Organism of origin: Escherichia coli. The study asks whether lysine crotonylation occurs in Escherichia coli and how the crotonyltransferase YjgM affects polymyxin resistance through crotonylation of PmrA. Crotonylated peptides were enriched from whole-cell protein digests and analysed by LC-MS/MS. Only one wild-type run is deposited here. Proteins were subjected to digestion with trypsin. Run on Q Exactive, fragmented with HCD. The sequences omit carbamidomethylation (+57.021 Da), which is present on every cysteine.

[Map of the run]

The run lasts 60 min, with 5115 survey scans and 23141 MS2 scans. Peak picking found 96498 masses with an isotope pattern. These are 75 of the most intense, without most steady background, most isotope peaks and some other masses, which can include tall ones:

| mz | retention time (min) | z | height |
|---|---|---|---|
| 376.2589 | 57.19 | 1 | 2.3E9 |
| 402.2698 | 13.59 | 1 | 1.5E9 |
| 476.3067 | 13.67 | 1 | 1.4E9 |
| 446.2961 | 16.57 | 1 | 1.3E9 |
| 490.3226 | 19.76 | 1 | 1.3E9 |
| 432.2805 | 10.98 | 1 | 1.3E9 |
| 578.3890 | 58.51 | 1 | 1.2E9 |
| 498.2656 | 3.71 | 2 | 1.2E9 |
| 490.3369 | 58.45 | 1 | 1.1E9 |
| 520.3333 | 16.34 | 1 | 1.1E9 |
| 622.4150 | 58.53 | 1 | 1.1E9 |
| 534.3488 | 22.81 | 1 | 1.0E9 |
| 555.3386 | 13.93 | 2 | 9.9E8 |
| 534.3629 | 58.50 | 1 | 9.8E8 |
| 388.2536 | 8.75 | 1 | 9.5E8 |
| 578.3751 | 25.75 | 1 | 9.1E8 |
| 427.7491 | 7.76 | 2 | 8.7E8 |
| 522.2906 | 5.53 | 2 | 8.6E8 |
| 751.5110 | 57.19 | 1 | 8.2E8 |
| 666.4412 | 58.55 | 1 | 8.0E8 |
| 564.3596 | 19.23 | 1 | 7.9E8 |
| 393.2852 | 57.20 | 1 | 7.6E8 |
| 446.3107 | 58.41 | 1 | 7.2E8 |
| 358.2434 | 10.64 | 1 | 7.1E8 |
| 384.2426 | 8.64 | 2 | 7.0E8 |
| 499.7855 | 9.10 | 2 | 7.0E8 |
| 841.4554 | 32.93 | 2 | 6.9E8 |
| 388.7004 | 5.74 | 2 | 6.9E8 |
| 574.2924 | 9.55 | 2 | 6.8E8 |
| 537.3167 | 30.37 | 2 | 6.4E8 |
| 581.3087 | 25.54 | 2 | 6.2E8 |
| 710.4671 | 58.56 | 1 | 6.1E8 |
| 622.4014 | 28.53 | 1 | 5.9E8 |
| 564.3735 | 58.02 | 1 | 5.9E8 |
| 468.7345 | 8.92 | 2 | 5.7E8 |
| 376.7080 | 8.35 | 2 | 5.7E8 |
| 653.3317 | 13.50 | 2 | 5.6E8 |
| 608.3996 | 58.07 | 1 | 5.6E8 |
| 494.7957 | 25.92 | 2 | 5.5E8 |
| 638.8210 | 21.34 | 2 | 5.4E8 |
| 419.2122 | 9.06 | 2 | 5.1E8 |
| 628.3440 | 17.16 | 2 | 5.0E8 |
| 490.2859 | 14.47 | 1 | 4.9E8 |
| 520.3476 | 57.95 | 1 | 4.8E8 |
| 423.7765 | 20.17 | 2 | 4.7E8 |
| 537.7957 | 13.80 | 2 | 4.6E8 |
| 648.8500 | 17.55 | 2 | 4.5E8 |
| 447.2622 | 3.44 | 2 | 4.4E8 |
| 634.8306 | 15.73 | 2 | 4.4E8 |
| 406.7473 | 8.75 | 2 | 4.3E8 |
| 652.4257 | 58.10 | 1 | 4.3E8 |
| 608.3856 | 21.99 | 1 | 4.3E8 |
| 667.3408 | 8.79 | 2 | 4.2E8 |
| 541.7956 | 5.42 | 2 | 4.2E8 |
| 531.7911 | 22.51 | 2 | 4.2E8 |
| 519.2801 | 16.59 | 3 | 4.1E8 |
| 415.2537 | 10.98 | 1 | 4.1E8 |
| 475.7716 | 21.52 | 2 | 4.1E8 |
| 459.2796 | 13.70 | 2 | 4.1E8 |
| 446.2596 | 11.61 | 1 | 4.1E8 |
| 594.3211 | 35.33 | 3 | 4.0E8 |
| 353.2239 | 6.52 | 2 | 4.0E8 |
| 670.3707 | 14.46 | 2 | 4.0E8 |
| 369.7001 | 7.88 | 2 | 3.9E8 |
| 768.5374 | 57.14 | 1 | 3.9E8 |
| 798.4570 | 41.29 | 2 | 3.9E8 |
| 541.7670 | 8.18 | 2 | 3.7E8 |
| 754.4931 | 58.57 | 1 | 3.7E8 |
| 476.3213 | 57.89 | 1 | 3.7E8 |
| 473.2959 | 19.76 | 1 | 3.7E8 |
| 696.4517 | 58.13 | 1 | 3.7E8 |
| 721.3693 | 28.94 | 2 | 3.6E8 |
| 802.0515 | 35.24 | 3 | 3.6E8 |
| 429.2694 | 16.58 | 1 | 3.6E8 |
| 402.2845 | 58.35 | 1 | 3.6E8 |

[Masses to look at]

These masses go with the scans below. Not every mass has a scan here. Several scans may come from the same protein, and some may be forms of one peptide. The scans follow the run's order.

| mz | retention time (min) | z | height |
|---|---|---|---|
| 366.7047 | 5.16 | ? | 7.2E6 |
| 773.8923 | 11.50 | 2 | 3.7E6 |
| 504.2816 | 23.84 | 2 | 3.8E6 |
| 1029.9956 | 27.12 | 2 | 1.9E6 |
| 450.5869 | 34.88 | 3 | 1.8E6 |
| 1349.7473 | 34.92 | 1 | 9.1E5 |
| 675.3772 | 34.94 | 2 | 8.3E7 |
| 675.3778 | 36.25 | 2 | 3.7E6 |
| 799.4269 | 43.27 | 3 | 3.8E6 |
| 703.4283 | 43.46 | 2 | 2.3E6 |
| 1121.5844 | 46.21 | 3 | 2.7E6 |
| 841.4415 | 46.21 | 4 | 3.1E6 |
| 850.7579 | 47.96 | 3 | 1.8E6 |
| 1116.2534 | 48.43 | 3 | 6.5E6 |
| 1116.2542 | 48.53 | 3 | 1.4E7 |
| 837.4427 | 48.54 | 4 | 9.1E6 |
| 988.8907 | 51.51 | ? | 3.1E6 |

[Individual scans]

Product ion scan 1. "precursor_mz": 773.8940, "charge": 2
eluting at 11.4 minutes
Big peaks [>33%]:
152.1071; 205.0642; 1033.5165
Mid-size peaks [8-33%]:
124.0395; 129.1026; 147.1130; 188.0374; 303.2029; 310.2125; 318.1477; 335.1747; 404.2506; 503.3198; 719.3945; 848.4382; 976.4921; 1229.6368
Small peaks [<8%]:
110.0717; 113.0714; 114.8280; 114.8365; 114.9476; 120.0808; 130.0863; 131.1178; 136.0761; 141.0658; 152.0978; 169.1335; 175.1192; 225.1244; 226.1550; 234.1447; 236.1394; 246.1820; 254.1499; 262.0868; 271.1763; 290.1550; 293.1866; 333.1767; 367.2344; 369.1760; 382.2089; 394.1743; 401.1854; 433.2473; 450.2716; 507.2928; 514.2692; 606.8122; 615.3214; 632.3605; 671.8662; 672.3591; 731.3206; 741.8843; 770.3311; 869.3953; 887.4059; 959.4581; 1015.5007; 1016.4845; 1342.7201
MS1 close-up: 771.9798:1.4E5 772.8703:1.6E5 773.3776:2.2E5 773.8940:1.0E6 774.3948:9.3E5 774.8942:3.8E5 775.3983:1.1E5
Annotated peaks:
m/z 147.1130: y1 +K
m/z 246.1820: y2 +V
m/z 303.2029: y3 +G
m/z 404.2506: y4 +T
m/z 503.3198: y5 +V
m/z 632.3605: y6 +E
m/z 719.3945: y7 +S
m/z 848.4382: y8 +E
m/z 976.4921: y9 +Q
m/z 1033.5165: y10 +G
m/z 1229.6368: y11 +K(+68.03)
m/z 615.3214: y11^2
m/z 1342.7201: y12 +L
m/z 671.8662: y12^2
m/z 205.0642: b2 +GM(+15.99)
m/z 318.1477: b3 +L
m/z 514.2692: b4 +K(+68.03)
m/z 129.1026: y1-H2O
m/z 130.0863: y1-NH3
m/z 1015.5007: y10-H2O
m/z 1016.4845: y10-NH3
m/z 606.8122: y11-NH3^2
m/z 141.0658: b2-CH4SO
m/z 254.1499: b3-CH4SO
m/z 450.2716: b4-CH4SO
m/z 507.2928: b5-CH4SO
m/z 290.1550: a3
m/z 310.2125: int. LK(+68.03)
m/z 367.2344: int. LK(+68.03)G
m/z 382.2089: int. K(+68.03)GQ
Match: GM(+15.99)LK(+68.03)GQESEVTGVK
Assignment confidence: 99%
From: Elongation factor G (fusA, P0A6N0)

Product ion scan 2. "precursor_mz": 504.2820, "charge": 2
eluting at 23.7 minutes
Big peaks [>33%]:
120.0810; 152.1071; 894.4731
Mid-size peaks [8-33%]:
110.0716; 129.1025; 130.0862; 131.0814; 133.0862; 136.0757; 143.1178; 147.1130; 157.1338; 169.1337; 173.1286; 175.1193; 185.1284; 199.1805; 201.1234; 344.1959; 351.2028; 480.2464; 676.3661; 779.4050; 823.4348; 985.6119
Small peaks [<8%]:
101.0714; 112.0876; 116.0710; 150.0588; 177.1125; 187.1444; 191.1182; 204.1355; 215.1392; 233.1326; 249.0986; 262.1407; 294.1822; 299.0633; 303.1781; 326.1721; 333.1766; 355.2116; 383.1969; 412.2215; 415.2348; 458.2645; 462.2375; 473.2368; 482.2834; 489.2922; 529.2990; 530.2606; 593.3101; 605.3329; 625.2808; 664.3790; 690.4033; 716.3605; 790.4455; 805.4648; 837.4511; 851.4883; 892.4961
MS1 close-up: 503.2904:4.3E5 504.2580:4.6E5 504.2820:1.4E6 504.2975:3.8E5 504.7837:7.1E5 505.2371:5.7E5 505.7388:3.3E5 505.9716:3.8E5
Annotated peaks:
m/z 147.1130: y1 +K
m/z 294.1822: y2 +F
m/z 351.2028: y3 +G
m/z 480.2464: y4 +E
m/z 676.3661: y5 +K(+68.03)
m/z 823.4348: y6 +F
m/z 412.2215: y6^2
m/z 894.4731: y7 +A
m/z 185.1284: b2 +IA
m/z 129.1025: y1-H2O
m/z 130.0862: y1-NH3
m/z 462.2375: y4-H2O
m/z 157.1338: a2
m/z 415.2348: int. AFK(+68.03)
m/z 473.2368: int. FK(+68.03)E
m/z 530.2606: int. FK(+68.03)EG
m/z 120.0810: imm(F)
Match: IAFK(+68.03)EGFK
Assignment confidence: 90%
From: Elongation factor G (fusA, P0A6N0)

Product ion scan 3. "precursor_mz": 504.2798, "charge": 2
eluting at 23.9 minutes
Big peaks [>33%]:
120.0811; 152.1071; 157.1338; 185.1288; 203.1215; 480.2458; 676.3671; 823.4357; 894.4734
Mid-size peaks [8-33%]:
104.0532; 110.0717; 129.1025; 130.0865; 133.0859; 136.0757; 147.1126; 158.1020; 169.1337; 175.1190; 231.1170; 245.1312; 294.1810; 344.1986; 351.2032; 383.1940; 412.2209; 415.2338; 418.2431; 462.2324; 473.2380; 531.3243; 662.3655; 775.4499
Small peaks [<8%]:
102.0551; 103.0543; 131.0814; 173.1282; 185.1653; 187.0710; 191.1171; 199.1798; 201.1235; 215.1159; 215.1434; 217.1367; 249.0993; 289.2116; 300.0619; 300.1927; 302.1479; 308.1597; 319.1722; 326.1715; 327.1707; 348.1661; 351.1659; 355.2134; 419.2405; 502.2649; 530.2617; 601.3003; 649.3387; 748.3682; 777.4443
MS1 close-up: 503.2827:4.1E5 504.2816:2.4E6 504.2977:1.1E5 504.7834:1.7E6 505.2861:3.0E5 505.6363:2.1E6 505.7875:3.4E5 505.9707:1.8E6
Same precursor as scan 2 and at about the same time. Shared peaks include scan 2's y1, y2, y3, y4, y5, y6, y6^2 and y7.
Annotated peaks:
m/z 147.1126: y1 +K
m/z 294.1810: y2 +F
m/z 351.2032: y3 +G
m/z 480.2458: y4 +E
m/z 676.3671: y5 +K(+68.03)
m/z 823.4357: y6 +F
m/z 412.2209: y6^2
m/z 894.4734: y7 +A
m/z 185.1288: b2 +IA
m/z 129.1025: y1-H2O
m/z 130.0865: y1-NH3
m/z 462.2324: y4-H2O
m/z 157.1338: a2
m/z 187.0710: int. EG
m/z 308.1597: int. K(+68.03)E-H2O
m/z 326.1715: int. K(+68.03)E
m/z 344.1986: int. FK(+68.03)
m/z 383.1940: int. K(+68.03)EG
m/z 415.2338: int. AFK(+68.03)
m/z 473.2380: int. FK(+68.03)E
m/z 530.2617: int. FK(+68.03)EG
m/z 102.0551: imm(E)
m/z 120.0811: imm(F)
Match: IAFK(+68.03)EGFK
Assignment confidence: 90%
From: Elongation factor G (fusA, P0A6N0)

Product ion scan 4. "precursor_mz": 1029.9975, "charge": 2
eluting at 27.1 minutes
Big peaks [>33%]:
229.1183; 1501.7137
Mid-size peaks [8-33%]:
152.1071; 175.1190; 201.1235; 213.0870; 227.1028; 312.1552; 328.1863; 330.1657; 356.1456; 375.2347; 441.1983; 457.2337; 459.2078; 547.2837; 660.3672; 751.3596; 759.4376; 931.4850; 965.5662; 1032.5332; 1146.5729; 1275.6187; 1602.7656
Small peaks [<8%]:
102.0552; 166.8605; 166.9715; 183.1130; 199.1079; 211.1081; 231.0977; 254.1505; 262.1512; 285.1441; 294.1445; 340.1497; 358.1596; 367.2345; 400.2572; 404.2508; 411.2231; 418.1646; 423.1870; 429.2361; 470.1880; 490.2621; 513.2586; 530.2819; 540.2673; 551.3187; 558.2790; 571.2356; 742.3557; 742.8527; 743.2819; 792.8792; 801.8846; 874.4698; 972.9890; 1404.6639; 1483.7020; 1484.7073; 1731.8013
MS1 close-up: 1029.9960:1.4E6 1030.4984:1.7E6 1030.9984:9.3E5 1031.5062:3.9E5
Annotated peaks:
m/z 175.1190: y1 +R
m/z 262.1512: y2 +S
m/z 375.2347: y3 +L
m/z 490.2621: y4 +D
m/z 547.2837: y5 +G
m/z 660.3672: y6 +I
m/z 759.4376: y7 +V
m/z 874.4698: y8 +D
m/z 931.4850: y9 +G
m/z 1032.5332: y10 +T
m/z 1146.5729: y11 +N
m/z 1275.6187: y12 +E
m/z 1404.6639: y13 +E
m/z 1501.7137: y14 +P
m/z 751.3596: y14^2
m/z 1602.7656: y15 +T
m/z 801.8846: y15^2
m/z 1731.8013: y16 +E
m/z 229.1183: b2 +VE
m/z 328.1863: b3 +V
m/z 457.2337: b4 +E
m/z 558.2790: b5 +T
m/z 1483.7020: y14-H2O
m/z 742.3557: y14-H2O^2
m/z 742.8527: y14-NH3^2
m/z 792.8792: y15-H2O^2
m/z 211.1081: b2-H2O
m/z 540.2673: b5-H2O
m/z 201.1235: a2
m/z 429.2361: a4
m/z 530.2819: a5
m/z 199.1079: int. TP
m/z 213.0870: int. ET-H2O
m/z 227.1028: int. PE
m/z 231.0977: int. ET
m/z 312.1552: int. VET-H2O
m/z 330.1657: int. VET
m/z 340.1497: int. EVE-H2O
m/z 356.1456: int. PEE
m/z 358.1596: int. EVE
m/z 459.2078: int. EVET
m/z 470.1880: int. PEEN
m/z 571.2356: int. PEENT
m/z 102.0552: imm(E)
Match: VEVETPEENTGDVIGDLSR
Assignment confidence: 99%
From: Elongation factor G (fusA, P0A6N0)

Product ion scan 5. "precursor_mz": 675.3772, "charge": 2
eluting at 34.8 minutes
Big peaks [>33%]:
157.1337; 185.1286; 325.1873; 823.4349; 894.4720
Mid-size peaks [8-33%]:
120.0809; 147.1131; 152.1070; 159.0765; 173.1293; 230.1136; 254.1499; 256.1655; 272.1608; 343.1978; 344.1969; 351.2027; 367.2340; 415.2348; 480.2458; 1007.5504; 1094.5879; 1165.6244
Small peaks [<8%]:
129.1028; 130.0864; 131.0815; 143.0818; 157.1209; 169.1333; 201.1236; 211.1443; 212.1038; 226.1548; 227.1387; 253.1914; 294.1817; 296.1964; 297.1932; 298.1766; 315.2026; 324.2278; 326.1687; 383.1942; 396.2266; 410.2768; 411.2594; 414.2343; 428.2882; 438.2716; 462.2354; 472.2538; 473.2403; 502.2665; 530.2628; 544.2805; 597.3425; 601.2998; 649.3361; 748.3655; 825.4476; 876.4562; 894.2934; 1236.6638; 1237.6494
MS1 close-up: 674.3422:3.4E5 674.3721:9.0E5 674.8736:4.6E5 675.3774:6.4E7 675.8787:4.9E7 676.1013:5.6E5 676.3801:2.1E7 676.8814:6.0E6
Against scan 2, this peptide measures about 342.19 Da heavier. Shared peaks include that scan's b2, y1, y2, y3, y4, y6 and y7.
Annotated peaks:
m/z 147.1131: y1 +K
m/z 294.1817: y2 +F
m/z 351.2027: y3 +G
m/z 480.2458: y4 +E
m/z 823.4349: y6 +FK(+68.03)
m/z 894.4720: y7 +A
m/z 1007.5504: y8 +I
m/z 1094.5879: y9 +S
m/z 1165.6244: y10 +A
m/z 1236.6638: y11 +A
m/z 185.1286: b2 +LA
m/z 256.1655: b3 +A
m/z 343.1978: b4 +S
m/z 129.1028: y1-H2O
m/z 130.0864: y1-NH3
m/z 462.2354: y4-H2O
m/z 876.4562: y7-H2O
m/z 325.1873: b4-H2O
m/z 438.2716: b5-H2O
m/z 157.1337: a2
m/z 315.2026: a4
m/z 131.0815: int. AS-CO
m/z 143.0818: int. AA
m/z 159.0765: int. AS
m/z 173.1293: int. SI-CO
m/z 201.1236: int. SI
m/z 212.1038: int. AAS-H2O
m/z 230.1136: int. AAS
m/z 254.1499: int. ASI-H2O
m/z 272.1608: int. ASI
m/z 298.1766: int. K(+68.03)E-CO
m/z 326.1687: int. K(+68.03)E
m/z 344.1969: int. FK(+68.03)
m/z 383.1942: int. K(+68.03)EG
m/z 415.2348: int. AFK(+68.03)
m/z 473.2403: int. FK(+68.03)E
m/z 530.2628: int. FK(+68.03)EG
m/z 544.2805: int. AFK(+68.03)E
m/z 120.0809: imm(F)
Match: LAASIAFK(+68.03)EGFK
Assignment confidence: 99%
From: Elongation factor G (fusA, P0A6N0)

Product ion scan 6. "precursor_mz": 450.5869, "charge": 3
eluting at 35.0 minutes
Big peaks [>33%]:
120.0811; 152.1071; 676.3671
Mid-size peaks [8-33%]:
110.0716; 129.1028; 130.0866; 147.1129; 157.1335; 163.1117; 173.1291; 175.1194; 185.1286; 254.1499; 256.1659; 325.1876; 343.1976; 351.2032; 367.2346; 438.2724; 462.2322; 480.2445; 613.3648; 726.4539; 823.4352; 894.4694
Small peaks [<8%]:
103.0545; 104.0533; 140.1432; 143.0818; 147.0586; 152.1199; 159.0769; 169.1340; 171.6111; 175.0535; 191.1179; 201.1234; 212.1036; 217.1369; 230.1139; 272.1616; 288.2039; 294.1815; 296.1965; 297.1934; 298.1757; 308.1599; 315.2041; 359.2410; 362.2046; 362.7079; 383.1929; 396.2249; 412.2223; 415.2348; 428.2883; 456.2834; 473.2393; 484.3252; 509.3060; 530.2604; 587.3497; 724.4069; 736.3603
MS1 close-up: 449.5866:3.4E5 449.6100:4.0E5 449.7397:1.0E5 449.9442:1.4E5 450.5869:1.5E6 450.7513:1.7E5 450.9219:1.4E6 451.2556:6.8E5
The same neutral mass as scan 5, in a different charge state and at about the same time. The peaks in common include scan 5's b3, b4, y1, y2, y3, y4, y6 and y7.
Annotated peaks:
m/z 147.1129: y1 +K
m/z 294.1815: y2 +F
m/z 351.2032: y3 +G
m/z 480.2445: y4 +E
m/z 676.3671: y5 +K(+68.03)
m/z 823.4352: y6 +F
m/z 412.2223: y6^2
m/z 894.4694: y7 +A
m/z 185.1286: b2 +LA
m/z 256.1659: b3 +A
m/z 343.1976: b4 +S
m/z 456.2834: b5 +I
m/z 129.1028: y1-H2O
m/z 130.0866: y1-NH3
m/z 462.2322: y4-H2O
m/z 325.1876: b4-H2O
m/z 438.2724: b5-H2O
m/z 509.3060: b6-H2O
m/z 157.1335: a2
m/z 315.2041: a4
m/z 428.2883: a5
m/z 143.0818: int. AA
m/z 159.0769: int. AS
m/z 173.1291: int. SI-CO
m/z 201.1234: int. SI
m/z 212.1036: int. AAS-H2O
m/z 230.1139: int. AAS
m/z 254.1499: int. ASI-H2O
m/z 272.1616: int. ASI
m/z 383.1929: int. K(+68.03)EG
m/z 415.2348: int. AFK(+68.03)
m/z 473.2393: int. FK(+68.03)E
m/z 530.2604: int. FK(+68.03)EG
m/z 120.0811: imm(F)
Match: LAASIAFK(+68.03)EGFK
Assignment confidence: 99%
From: Elongation factor G (fusA, P0A6N0)

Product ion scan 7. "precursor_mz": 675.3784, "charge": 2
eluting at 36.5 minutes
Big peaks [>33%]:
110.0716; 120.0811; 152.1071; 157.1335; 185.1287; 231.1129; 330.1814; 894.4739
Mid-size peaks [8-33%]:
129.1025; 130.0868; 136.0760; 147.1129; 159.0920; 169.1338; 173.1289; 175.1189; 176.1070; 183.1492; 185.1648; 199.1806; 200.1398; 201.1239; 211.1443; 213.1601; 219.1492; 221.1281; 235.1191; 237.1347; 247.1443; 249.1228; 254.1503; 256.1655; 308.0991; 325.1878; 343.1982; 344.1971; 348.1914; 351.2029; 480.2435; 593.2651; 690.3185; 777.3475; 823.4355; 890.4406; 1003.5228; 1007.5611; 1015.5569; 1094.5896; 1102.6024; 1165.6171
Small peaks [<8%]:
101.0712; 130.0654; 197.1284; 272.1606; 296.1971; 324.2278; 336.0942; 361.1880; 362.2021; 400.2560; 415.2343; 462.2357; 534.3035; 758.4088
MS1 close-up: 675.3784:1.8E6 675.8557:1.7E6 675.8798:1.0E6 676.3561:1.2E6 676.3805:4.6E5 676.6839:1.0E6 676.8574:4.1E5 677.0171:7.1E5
Same precursor as scan 5, but 2 min later. Shared peaks include scan 5's y1, y3, y4, y6, y7, y8, y9 and y10.
Annotated peaks:
m/z 147.1129: y1 +K
m/z 351.2029: y3 +GF
m/z 480.2435: y4 +E
m/z 823.4355: y6 +FK(+68.03)
m/z 894.4739: y7 +A
m/z 1007.5611: y8 +I
m/z 1094.5896: y9 +S
m/z 1165.6171: y10 +A
m/z 185.1287: b2 +LA
m/z 256.1655: b3 +A
m/z 343.1982: b4 +S
m/z 129.1025: y1-H2O
m/z 130.0868: y1-NH3
m/z 462.2357: y4-H2O
m/z 325.1878: b4-H2O
m/z 157.1335: a2
m/z 254.1503: int. ASI-H2O
m/z 272.1606: int. ASI
m/z 415.2343: int. AFK(+68.03)
m/z 120.0811: imm(F)
Match: LAASIAFK(+68.03)EGFK
Assignment confidence: 99%
From: Elongation factor G (fusA, P0A6N0)

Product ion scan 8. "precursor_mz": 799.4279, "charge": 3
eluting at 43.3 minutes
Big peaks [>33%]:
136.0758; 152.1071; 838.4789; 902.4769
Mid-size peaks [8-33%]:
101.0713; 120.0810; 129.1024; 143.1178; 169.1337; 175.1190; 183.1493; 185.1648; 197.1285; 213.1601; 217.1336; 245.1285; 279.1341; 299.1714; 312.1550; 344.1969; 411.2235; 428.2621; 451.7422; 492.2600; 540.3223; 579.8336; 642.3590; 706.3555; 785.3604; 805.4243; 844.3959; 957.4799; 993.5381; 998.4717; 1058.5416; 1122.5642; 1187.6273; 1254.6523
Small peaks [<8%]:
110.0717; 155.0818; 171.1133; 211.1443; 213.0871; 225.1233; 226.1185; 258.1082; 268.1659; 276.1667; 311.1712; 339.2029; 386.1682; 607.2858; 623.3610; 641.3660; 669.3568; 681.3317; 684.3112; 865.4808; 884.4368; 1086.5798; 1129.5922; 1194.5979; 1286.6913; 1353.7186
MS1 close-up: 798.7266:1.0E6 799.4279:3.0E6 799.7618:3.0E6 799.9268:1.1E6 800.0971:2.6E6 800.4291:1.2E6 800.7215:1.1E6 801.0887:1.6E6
Annotated peaks:
m/z 175.1190: y1 +R
m/z 492.2600: y4 +M(+15.99)GI
m/z 607.2858: y5 +D
m/z 706.3555: y6 +V
m/z 805.4243: y7 +V
m/z 902.4769: y8 +P
m/z 451.7422: y8^2
m/z 1122.5642: y10 +GY
m/z 171.1133: b2 +GI
m/z 299.1714: b3 +Q
m/z 669.3568: b6 +EQL
m/z 865.4808: b7 +K(+68.03)
m/z 993.5381: b9 +AG
m/z 428.2621: y4-CH4SO
m/z 642.3590: y6-CH4SO
m/z 838.4789: y8-CH4SO
m/z 143.1178: a2
m/z 641.3660: a6
m/z 226.1185: int. AGP
m/z 268.1659: int. GPL
m/z 339.2029: int. AGPL
m/z 386.1682: int. QEQ
m/z 411.2235: int. PVVD
m/z 101.0713: imm(Q)
m/z 136.0758: imm(Y)
Match: GIQEQLK(+68.03)AGPLAGYPVVDM(+15.99)GIR
Assignment confidence: 99%
From: Elongation factor G (fusA, P0A6N0)

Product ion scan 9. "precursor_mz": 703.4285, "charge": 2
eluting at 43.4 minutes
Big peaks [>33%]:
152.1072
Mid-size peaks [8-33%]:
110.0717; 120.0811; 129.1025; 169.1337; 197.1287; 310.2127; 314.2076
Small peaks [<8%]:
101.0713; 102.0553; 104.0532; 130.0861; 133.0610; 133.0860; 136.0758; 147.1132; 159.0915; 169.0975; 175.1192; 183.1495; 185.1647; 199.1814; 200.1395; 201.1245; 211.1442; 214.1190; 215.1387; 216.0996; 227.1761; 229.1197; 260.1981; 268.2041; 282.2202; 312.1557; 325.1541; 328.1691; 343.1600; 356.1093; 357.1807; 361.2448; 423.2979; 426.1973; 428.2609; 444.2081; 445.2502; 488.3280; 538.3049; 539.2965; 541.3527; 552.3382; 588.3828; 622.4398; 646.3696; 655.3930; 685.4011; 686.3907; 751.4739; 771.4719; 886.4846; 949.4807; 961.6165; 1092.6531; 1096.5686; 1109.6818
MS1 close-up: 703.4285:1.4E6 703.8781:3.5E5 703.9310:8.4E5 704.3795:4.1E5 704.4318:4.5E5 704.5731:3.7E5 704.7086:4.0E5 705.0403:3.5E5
Annotated peaks:
m/z 314.2076: y2 +K(+68.03)V
m/z 445.2502: y3 +M
m/z 655.3930: y5 +PI
m/z 1109.6818: y9
m/z 200.1395: b2 +AK
m/z 622.4398: b6
m/z 751.4739: b7 +E
m/z 961.6165: b9 +PI
m/z 1092.6531: b10 +M
m/z 538.3049: b10-NH3^2
m/z 102.0553: imm(E)
m/z 104.0532: imm(M)
Match: AKPVLLEPIMK(+68.03)V
Assignment confidence: 40%
Next best: none of these - 60%
From: Elongation factor G (fusA, P0A6N0), if the peptide is right

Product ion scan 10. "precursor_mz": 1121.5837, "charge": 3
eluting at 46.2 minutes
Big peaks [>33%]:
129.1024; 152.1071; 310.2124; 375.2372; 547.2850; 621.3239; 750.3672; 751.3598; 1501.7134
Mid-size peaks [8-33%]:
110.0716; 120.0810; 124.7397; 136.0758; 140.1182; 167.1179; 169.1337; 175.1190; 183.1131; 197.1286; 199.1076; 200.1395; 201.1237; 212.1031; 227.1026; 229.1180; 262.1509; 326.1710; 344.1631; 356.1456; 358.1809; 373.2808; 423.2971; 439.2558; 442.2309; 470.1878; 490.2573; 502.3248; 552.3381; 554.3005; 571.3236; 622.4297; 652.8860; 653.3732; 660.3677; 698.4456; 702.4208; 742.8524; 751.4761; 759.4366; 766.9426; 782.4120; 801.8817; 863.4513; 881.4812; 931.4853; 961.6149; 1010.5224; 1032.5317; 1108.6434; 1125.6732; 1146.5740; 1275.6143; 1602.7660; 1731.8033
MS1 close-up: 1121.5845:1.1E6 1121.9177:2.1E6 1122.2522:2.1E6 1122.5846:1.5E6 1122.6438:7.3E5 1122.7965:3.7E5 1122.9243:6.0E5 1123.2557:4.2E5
Relative to scan 4, the neutral mass is about 1303.75 Da heavier. Shared peaks include scan 4's y10, y11, y12, y14, y14^2, y15, y15^2 and y16.
Annotated peaks:
m/z 175.1190: y1 +R
m/z 262.1509: y2 +S
m/z 375.2372: y3 +L
m/z 490.2573: y4 +D
m/z 547.2850: y5 +G
m/z 660.3677: y6 +I
m/z 759.4366: y7 +V
m/z 931.4853: y9 +GD
m/z 1032.5317: y10 +T
m/z 1146.5740: y11 +N
m/z 1275.6143: y12 +E
m/z 1501.7134: y14 +PE
m/z 751.3598: y14^2
m/z 1602.7660: y15 +T
m/z 801.8817: y15^2
m/z 1731.8033: y16 +E
m/z 200.1395: b2 +AK
m/z 622.4297: b6
m/z 751.4761: b7 +E
m/z 961.6149: b9 +PI
m/z 1108.6434: b10 +M(+15.99)
m/z 652.8860: b11^2 +K(+68.03)
m/z 702.4208: b12^2 +V
m/z 766.9426: b13^2 +E
m/z 742.8524: y14-NH3^2
m/z 183.1131: b2-NH3
m/z 169.1337: int. PV-CO
m/z 197.1286: int. PV
m/z 199.1076: int. TP
m/z 201.1237: int. LS
m/z 227.1026: int. EP
m/z 229.1180: int. VE
m/z 310.2124: int. PVL
m/z 344.1631: int. M(+15.99)K(+68.03)
m/z 356.1456: int. PEE
m/z 358.1809: int. PIM(+15.99)
m/z 423.2971: int. PVLL
m/z 470.1878: int. PEEN
m/z 552.3381: int. PVLLE
m/z 554.3005: int. PIM(+15.99)K(+68.03)
m/z 653.3732: int. PIM(+15.99)K(+68.03)V
m/z 782.4120: int. PIM(+15.99)K(+68.03)VE
Match: AKPVLLEPIM(+15.99)K(+68.03)VEVETPEENTGDVIGDLSR
Assignment confidence: 99%
From: Elongation factor G (fusA, P0A6N0)

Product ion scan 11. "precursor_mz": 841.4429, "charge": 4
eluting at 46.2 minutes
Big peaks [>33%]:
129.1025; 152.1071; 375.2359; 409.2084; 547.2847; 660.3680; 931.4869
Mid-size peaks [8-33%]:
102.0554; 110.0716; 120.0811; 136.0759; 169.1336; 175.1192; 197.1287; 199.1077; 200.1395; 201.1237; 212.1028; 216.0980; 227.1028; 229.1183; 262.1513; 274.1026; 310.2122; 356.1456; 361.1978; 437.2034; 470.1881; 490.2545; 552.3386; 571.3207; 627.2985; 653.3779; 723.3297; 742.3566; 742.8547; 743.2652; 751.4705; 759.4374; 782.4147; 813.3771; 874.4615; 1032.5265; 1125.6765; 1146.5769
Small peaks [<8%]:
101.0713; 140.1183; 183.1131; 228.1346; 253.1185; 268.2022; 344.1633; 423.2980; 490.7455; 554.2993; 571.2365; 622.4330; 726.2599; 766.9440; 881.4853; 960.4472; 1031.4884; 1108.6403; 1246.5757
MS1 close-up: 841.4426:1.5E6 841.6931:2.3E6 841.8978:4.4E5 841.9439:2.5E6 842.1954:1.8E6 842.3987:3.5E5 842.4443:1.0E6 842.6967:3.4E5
The same neutral mass as scan 10, at another charge and at about the same time. Shared peaks include that scan's y2, y3, y5, y6, y7, y9, y10 and y11.
Annotated peaks:
m/z 175.1192: y1 +R
m/z 262.1513: y2 +S
m/z 375.2359: y3 +L
m/z 547.2847: y5 +GD
m/z 660.3680: y6 +I
m/z 759.4374: y7 +V
m/z 874.4615: y8 +D
m/z 931.4869: y9 +G
m/z 1032.5265: y10 +T
m/z 1146.5769: y11 +N
m/z 200.1395: b2 +AK
m/z 622.4330: b6
m/z 751.4705: b7 +E
m/z 1108.6403: b10 +PIM(+15.99)
m/z 766.9440: b13^2 +K(+68.03)VE
m/z 742.3566: y14-H2O^2
m/z 742.8547: y14-NH3^2
m/z 183.1131: b2-NH3
m/z 169.1336: int. PV-CO
m/z 197.1287: int. PV
m/z 199.1077: int. TP
m/z 201.1237: int. LS
m/z 216.0980: int. NT
m/z 227.1028: int. EP
m/z 229.1183: int. VE
m/z 274.1026: int. TGD
m/z 310.2122: int. PVL
m/z 344.1633: int. M(+15.99)K(+68.03)
m/z 356.1456: int. PEE
m/z 423.2980: int. PVLL
m/z 470.1881: int. PEEN
m/z 552.3386: int. PVLLE
m/z 554.2993: int. PIM(+15.99)K(+68.03)
m/z 571.2365: int. PEENT
m/z 782.4147: int. PIM(+15.99)K(+68.03)VE
m/z 102.0554: imm(E)
Match: AKPVLLEPIM(+15.99)K(+68.03)VEVETPEENTGDVIGDLSR
Assignment confidence: 98%
From: Elongation factor G (fusA, P0A6N0)

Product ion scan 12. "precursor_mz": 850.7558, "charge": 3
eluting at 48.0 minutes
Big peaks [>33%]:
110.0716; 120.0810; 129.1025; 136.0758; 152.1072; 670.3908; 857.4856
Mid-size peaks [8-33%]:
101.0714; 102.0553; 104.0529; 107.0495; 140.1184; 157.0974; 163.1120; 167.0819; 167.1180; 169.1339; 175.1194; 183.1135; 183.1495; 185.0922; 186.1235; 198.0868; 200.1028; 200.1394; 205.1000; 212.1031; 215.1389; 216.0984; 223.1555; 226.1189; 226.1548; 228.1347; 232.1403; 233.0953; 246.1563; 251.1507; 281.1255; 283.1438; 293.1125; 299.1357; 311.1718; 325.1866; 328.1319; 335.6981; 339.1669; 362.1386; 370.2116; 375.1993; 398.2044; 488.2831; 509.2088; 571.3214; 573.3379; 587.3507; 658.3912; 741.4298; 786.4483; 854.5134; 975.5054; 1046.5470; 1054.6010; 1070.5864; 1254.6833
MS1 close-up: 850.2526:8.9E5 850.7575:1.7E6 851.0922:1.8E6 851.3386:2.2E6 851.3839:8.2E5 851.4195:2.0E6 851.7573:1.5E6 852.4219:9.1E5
Annotated peaks:
m/z 175.1194: y1 +R
m/z 246.1563: y2 +A
m/z 375.1993: y3 +E
m/z 488.2831: y4 +I
m/z 587.3507: y5 +V
m/z 658.3912: y6 +A
m/z 786.4483: y7 +Q
m/z 857.4856: y8 +A
m/z 1254.6833: y12
m/z 233.0953: b2 +TM
m/z 362.1386: b3 +E
m/z 509.2088: b4 +F
m/z 205.1000: a2
m/z 281.1255: int. PSN-H2O
m/z 299.1357: int. PSN
m/z 370.2116: int. VAQA
m/z 398.2044: int. PSNV
m/z 101.0714: imm(Q)
m/z 102.0553: imm(E)
m/z 104.0529: imm(M)
m/z 120.0810: imm(F)
m/z 136.0758: imm(Y)
Match: TMEFLK(+68.03)YDEAPSNVAQAVIEAR
Assignment confidence: 90%
From: Elongation factor G (fusA, P0A6N0)

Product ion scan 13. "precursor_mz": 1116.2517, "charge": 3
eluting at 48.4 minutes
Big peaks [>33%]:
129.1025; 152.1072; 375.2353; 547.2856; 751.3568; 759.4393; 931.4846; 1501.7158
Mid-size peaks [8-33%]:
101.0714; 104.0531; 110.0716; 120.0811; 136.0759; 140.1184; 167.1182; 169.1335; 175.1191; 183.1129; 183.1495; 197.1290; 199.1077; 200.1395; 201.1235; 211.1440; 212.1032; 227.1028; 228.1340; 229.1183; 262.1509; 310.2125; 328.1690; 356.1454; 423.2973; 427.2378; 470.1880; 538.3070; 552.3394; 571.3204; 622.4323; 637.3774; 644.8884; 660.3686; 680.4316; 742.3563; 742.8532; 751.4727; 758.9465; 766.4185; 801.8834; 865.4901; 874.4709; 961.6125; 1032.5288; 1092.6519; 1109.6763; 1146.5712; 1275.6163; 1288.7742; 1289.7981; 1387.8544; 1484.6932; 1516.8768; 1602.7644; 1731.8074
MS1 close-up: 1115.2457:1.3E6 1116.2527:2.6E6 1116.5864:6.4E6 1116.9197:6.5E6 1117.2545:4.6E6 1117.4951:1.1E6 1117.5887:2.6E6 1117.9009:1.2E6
Relative to scan 10, the neutral mass is about 16.00 Da lighter. Recurring here: scan 10's y10, y11, y12, y14, y14^2, y15, y15^2 and y16. Moved by the same mass, divided by the ion's charge: that scan's b10 to 1092.6519, b11^2 to 644.8884, b13^2 to 758.9465.
Annotated peaks:
m/z 175.1191: y1 +R
m/z 262.1509: y2 +S
m/z 375.2353: y3 +L
m/z 547.2856: y5 +GD
m/z 660.3686: y6 +I
m/z 759.4393: y7 +V
m/z 874.4709: y8 +D
m/z 931.4846: y9 +G
m/z 1032.5288: y10 +T
m/z 1146.5712: y11 +N
m/z 1275.6163: y12 +E
m/z 1501.7158: y14 +PE
m/z 751.3568: y14^2
m/z 1602.7644: y15 +T
m/z 801.8834: y15^2
m/z 1731.8074: y16 +E
m/z 200.1395: b2 +AK
m/z 622.4323: b6
m/z 751.4727: b7 +E
m/z 961.6125: b9 +PI
m/z 1092.6519: b10 +M
m/z 1288.7742: b11 +K(+68.03)
m/z 644.8884: b11^2
m/z 1387.8544: b12 +V
m/z 1516.8768: b13 +E
m/z 758.9465: b13^2
m/z 1484.6932: y14-NH3
m/z 742.3563: y14-H2O^2
m/z 742.8532: y14-NH3^2
m/z 183.1129: b2-NH3
m/z 169.1335: int. PV-CO
m/z 183.1495: int. PI-CO
m/z 197.1290: int. PV
m/z 199.1077: int. TP
m/z 201.1235: int. LS
m/z 211.1440: int. PI
m/z 227.1028: int. EP
m/z 229.1183: int. VE
m/z 310.2125: int. PVL
m/z 328.1690: int. MK(+68.03)
m/z 356.1454: int. PEE
m/z 423.2973: int. PVLL
m/z 427.2378: int. MK(+68.03)V
m/z 470.1880: int. PEEN
m/z 538.3070: int. PIMK(+68.03)
m/z 552.3394: int. PVLLE
m/z 637.3774: int. PIMK(+68.03)V
m/z 766.4185: int. PIMK(+68.03)VE
m/z 104.0531: imm(M)
Match: AKPVLLEPIMK(+68.03)VEVETPEENTGDVIGDLSR
Assignment confidence: 99%
From: Elongation factor G (fusA, P0A6N0)

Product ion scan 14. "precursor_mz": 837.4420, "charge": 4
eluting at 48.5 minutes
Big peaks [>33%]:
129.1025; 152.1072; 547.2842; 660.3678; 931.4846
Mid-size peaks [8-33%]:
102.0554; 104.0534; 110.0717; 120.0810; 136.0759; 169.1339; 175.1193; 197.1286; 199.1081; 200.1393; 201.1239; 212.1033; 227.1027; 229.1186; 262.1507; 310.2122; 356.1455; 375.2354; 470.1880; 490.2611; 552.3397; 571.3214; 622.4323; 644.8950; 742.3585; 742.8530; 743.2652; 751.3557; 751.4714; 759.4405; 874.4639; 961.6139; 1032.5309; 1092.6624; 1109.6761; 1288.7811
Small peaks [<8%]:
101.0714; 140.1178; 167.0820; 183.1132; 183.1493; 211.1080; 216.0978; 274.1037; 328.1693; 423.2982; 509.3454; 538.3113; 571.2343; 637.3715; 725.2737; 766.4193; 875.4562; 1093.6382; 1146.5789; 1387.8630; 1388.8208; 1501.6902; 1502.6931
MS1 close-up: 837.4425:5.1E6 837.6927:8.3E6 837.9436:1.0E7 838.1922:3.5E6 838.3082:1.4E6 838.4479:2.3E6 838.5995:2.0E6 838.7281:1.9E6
Same neutral mass as scan 13, at another charge and at about the same time. The peaks in common include that scan's y5, y6, y7, y8, y9, y10, y11 and y14^2.
Annotated peaks:
m/z 175.1193: y1 +R
m/z 262.1507: y2 +S
m/z 375.2354: y3 +L
m/z 490.2611: y4 +D
m/z 547.2842: y5 +G
m/z 660.3678: y6 +I
m/z 759.4405: y7 +V
m/z 874.4639: y8 +D
m/z 931.4846: y9 +G
m/z 1032.5309: y10 +T
m/z 1146.5789: y11 +N
m/z 751.3557: y14^2 +PEE
m/z 200.1393: b2 +AK
m/z 509.3454: b5 +PVL
m/z 622.4323: b6 +L
m/z 751.4714: b7 +E
m/z 961.6139: b9 +PI
m/z 1092.6624: b10 +M
m/z 1288.7811: b11 +K(+68.03)
m/z 644.8950: b11^2
m/z 742.3585: y14-H2O^2
m/z 742.8530: y14-NH3^2
m/z 183.1132: b2-NH3
m/z 538.3113: b10-NH3^2
m/z 169.1339: int. PV-CO
m/z 197.1286: int. PV
m/z 199.1081: int. TP
m/z 201.1239: int. LS
m/z 211.1080: int. VE-H2O
m/z 216.0978: int. NT
m/z 227.1027: int. EP
m/z 229.1186: int. VE
m/z 274.1037: int. TGD
m/z 310.2122: int. PVL
m/z 328.1693: int. MK(+68.03)
m/z 356.1455: int. PEE
m/z 423.2982: int. PVLL
m/z 470.1880: int. PEEN
m/z 552.3397: int. PVLLE
m/z 571.2343: int. PEENT
m/z 637.3715: int. PIMK(+68.03)V
m/z 766.4193: int. PIMK(+68.03)VE
m/z 102.0554: imm(E)
m/z 104.0534: imm(M)
Match: AKPVLLEPIMK(+68.03)VEVETPEENTGDVIGDLSR
Assignment confidence: 99%
From: Elongation factor G (fusA, P0A6N0)

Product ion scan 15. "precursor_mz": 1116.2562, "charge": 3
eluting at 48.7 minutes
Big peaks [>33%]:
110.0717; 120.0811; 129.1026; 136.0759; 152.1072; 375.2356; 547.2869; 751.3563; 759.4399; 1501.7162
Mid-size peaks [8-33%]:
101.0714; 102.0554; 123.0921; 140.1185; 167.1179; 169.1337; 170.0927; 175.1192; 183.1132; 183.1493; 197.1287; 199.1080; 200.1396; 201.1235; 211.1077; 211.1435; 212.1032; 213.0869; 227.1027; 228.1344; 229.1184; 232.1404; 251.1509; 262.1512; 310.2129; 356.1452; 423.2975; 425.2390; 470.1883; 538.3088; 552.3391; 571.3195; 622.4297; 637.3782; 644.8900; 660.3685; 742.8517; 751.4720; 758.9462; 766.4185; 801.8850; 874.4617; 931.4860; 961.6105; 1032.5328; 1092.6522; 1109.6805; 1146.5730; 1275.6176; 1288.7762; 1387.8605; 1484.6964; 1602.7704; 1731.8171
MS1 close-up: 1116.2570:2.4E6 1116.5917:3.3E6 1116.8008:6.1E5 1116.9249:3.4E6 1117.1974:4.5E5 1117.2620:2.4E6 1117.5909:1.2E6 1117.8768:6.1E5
The same neutral mass as scan 14, in a different charge state and at about the same time. The peaks in common include scan 14's y5, y6, y7, y8, y9, y10, y11 and y14^2.
Annotated peaks:
m/z 175.1192: y1 +R
m/z 262.1512: y2 +S
m/z 375.2356: y3 +L
m/z 547.2869: y5 +GD
m/z 660.3685: y6 +I
m/z 759.4399: y7 +V
m/z 874.4617: y8 +D
m/z 931.4860: y9 +G
m/z 1032.5328: y10 +T
m/z 1146.5730: y11 +N
m/z 1275.6176: y12 +E
m/z 1501.7162: y14 +PE
m/z 751.3563: y14^2
m/z 1602.7704: y15 +T
m/z 801.8850: y15^2
m/z 1731.8171: y16 +E
m/z 200.1396: b2 +AK
m/z 622.4297: b6
m/z 751.4720: b7 +E
m/z 961.6105: b9 +PI
m/z 1092.6522: b10 +M
m/z 1288.7762: b11 +K(+68.03)
m/z 644.8900: b11^2
m/z 758.9462: b13^2 +VE
m/z 1484.6964: y14-NH3
m/z 742.8517: y14-NH3^2
m/z 183.1132: b2-NH3
m/z 169.1337: int. PV-CO
m/z 183.1493: int. PI-CO
m/z 197.1287: int. PV
m/z 199.1080: int. TP
m/z 201.1235: int. LS
m/z 211.1077: int. VE-H2O
m/z 211.1435: int. PI
m/z 227.1027: int. EP
m/z 229.1184: int. VE
m/z 310.2129: int. PVL
m/z 356.1452: int. PEE
m/z 423.2975: int. PVLL
m/z 425.2390: int. K(+68.03)VE
m/z 470.1883: int. PEEN
m/z 538.3088: int. PIMK(+68.03)
m/z 552.3391: int. PVLLE
m/z 637.3782: int. PIMK(+68.03)V
m/z 766.4185: int. PIMK(+68.03)VE
m/z 102.0554: imm(E)
Match: AKPVLLEPIMK(+68.03)VEVETPEENTGDVIGDLSR
Assignment confidence: 99%
From: Elongation factor G (fusA, P0A6N0)

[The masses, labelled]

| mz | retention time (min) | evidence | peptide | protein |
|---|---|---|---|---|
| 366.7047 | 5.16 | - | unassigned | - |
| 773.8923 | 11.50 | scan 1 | GM(+15.99)LK(+68.03)GQESEVTGVK | fusA |
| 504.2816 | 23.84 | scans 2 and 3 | IAFK(+68.03)EGFK | fusA |
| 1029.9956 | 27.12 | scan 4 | VEVETPEENTGDVIGDLSR | fusA |
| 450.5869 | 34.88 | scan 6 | LAASIAFK(+68.03)EGFK | fusA |
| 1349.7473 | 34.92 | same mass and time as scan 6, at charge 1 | LAASIAFK(+68.03)EGFK | fusA |
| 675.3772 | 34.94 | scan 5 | LAASIAFK(+68.03)EGFK | fusA |
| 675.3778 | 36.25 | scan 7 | LAASIAFK(+68.03)EGFK | fusA |
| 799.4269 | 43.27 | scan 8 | GIQEQLK(+68.03)AGPLAGYPVVDM(+15.99)GIR | fusA |
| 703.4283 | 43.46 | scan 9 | AKPVLLEPIMK(+68.03)V (only a guess) | fusA, if the peptide is right |
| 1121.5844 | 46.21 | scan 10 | AKPVLLEPIM(+15.99)K(+68.03)VEVETPEENTGDVIGDLSR | fusA |
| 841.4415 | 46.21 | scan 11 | AKPVLLEPIM(+15.99)K(+68.03)VEVETPEENTGDVIGDLSR | fusA |
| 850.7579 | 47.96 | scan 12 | TMEFLK(+68.03)YDEAPSNVAQAVIEAR | fusA |
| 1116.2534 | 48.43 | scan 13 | AKPVLLEPIMK(+68.03)VEVETPEENTGDVIGDLSR | fusA |
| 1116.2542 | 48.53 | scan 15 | AKPVLLEPIMK(+68.03)VEVETPEENTGDVIGDLSR | fusA |
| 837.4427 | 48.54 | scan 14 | AKPVLLEPIMK(+68.03)VEVETPEENTGDVIGDLSR | fusA |
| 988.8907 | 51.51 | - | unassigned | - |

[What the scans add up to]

- Scans 1, 2, 3, 4, 5, 6, 7, 8, 10, 11, 12, 13, 14 and 15: 7 peptides of Elongation factor G (fusA, P0A6N0). These scans cover residues 556-577, 595-606, 608-637, 640-653 and 681-702 of its 704 residues. Scan 9 may belong here too.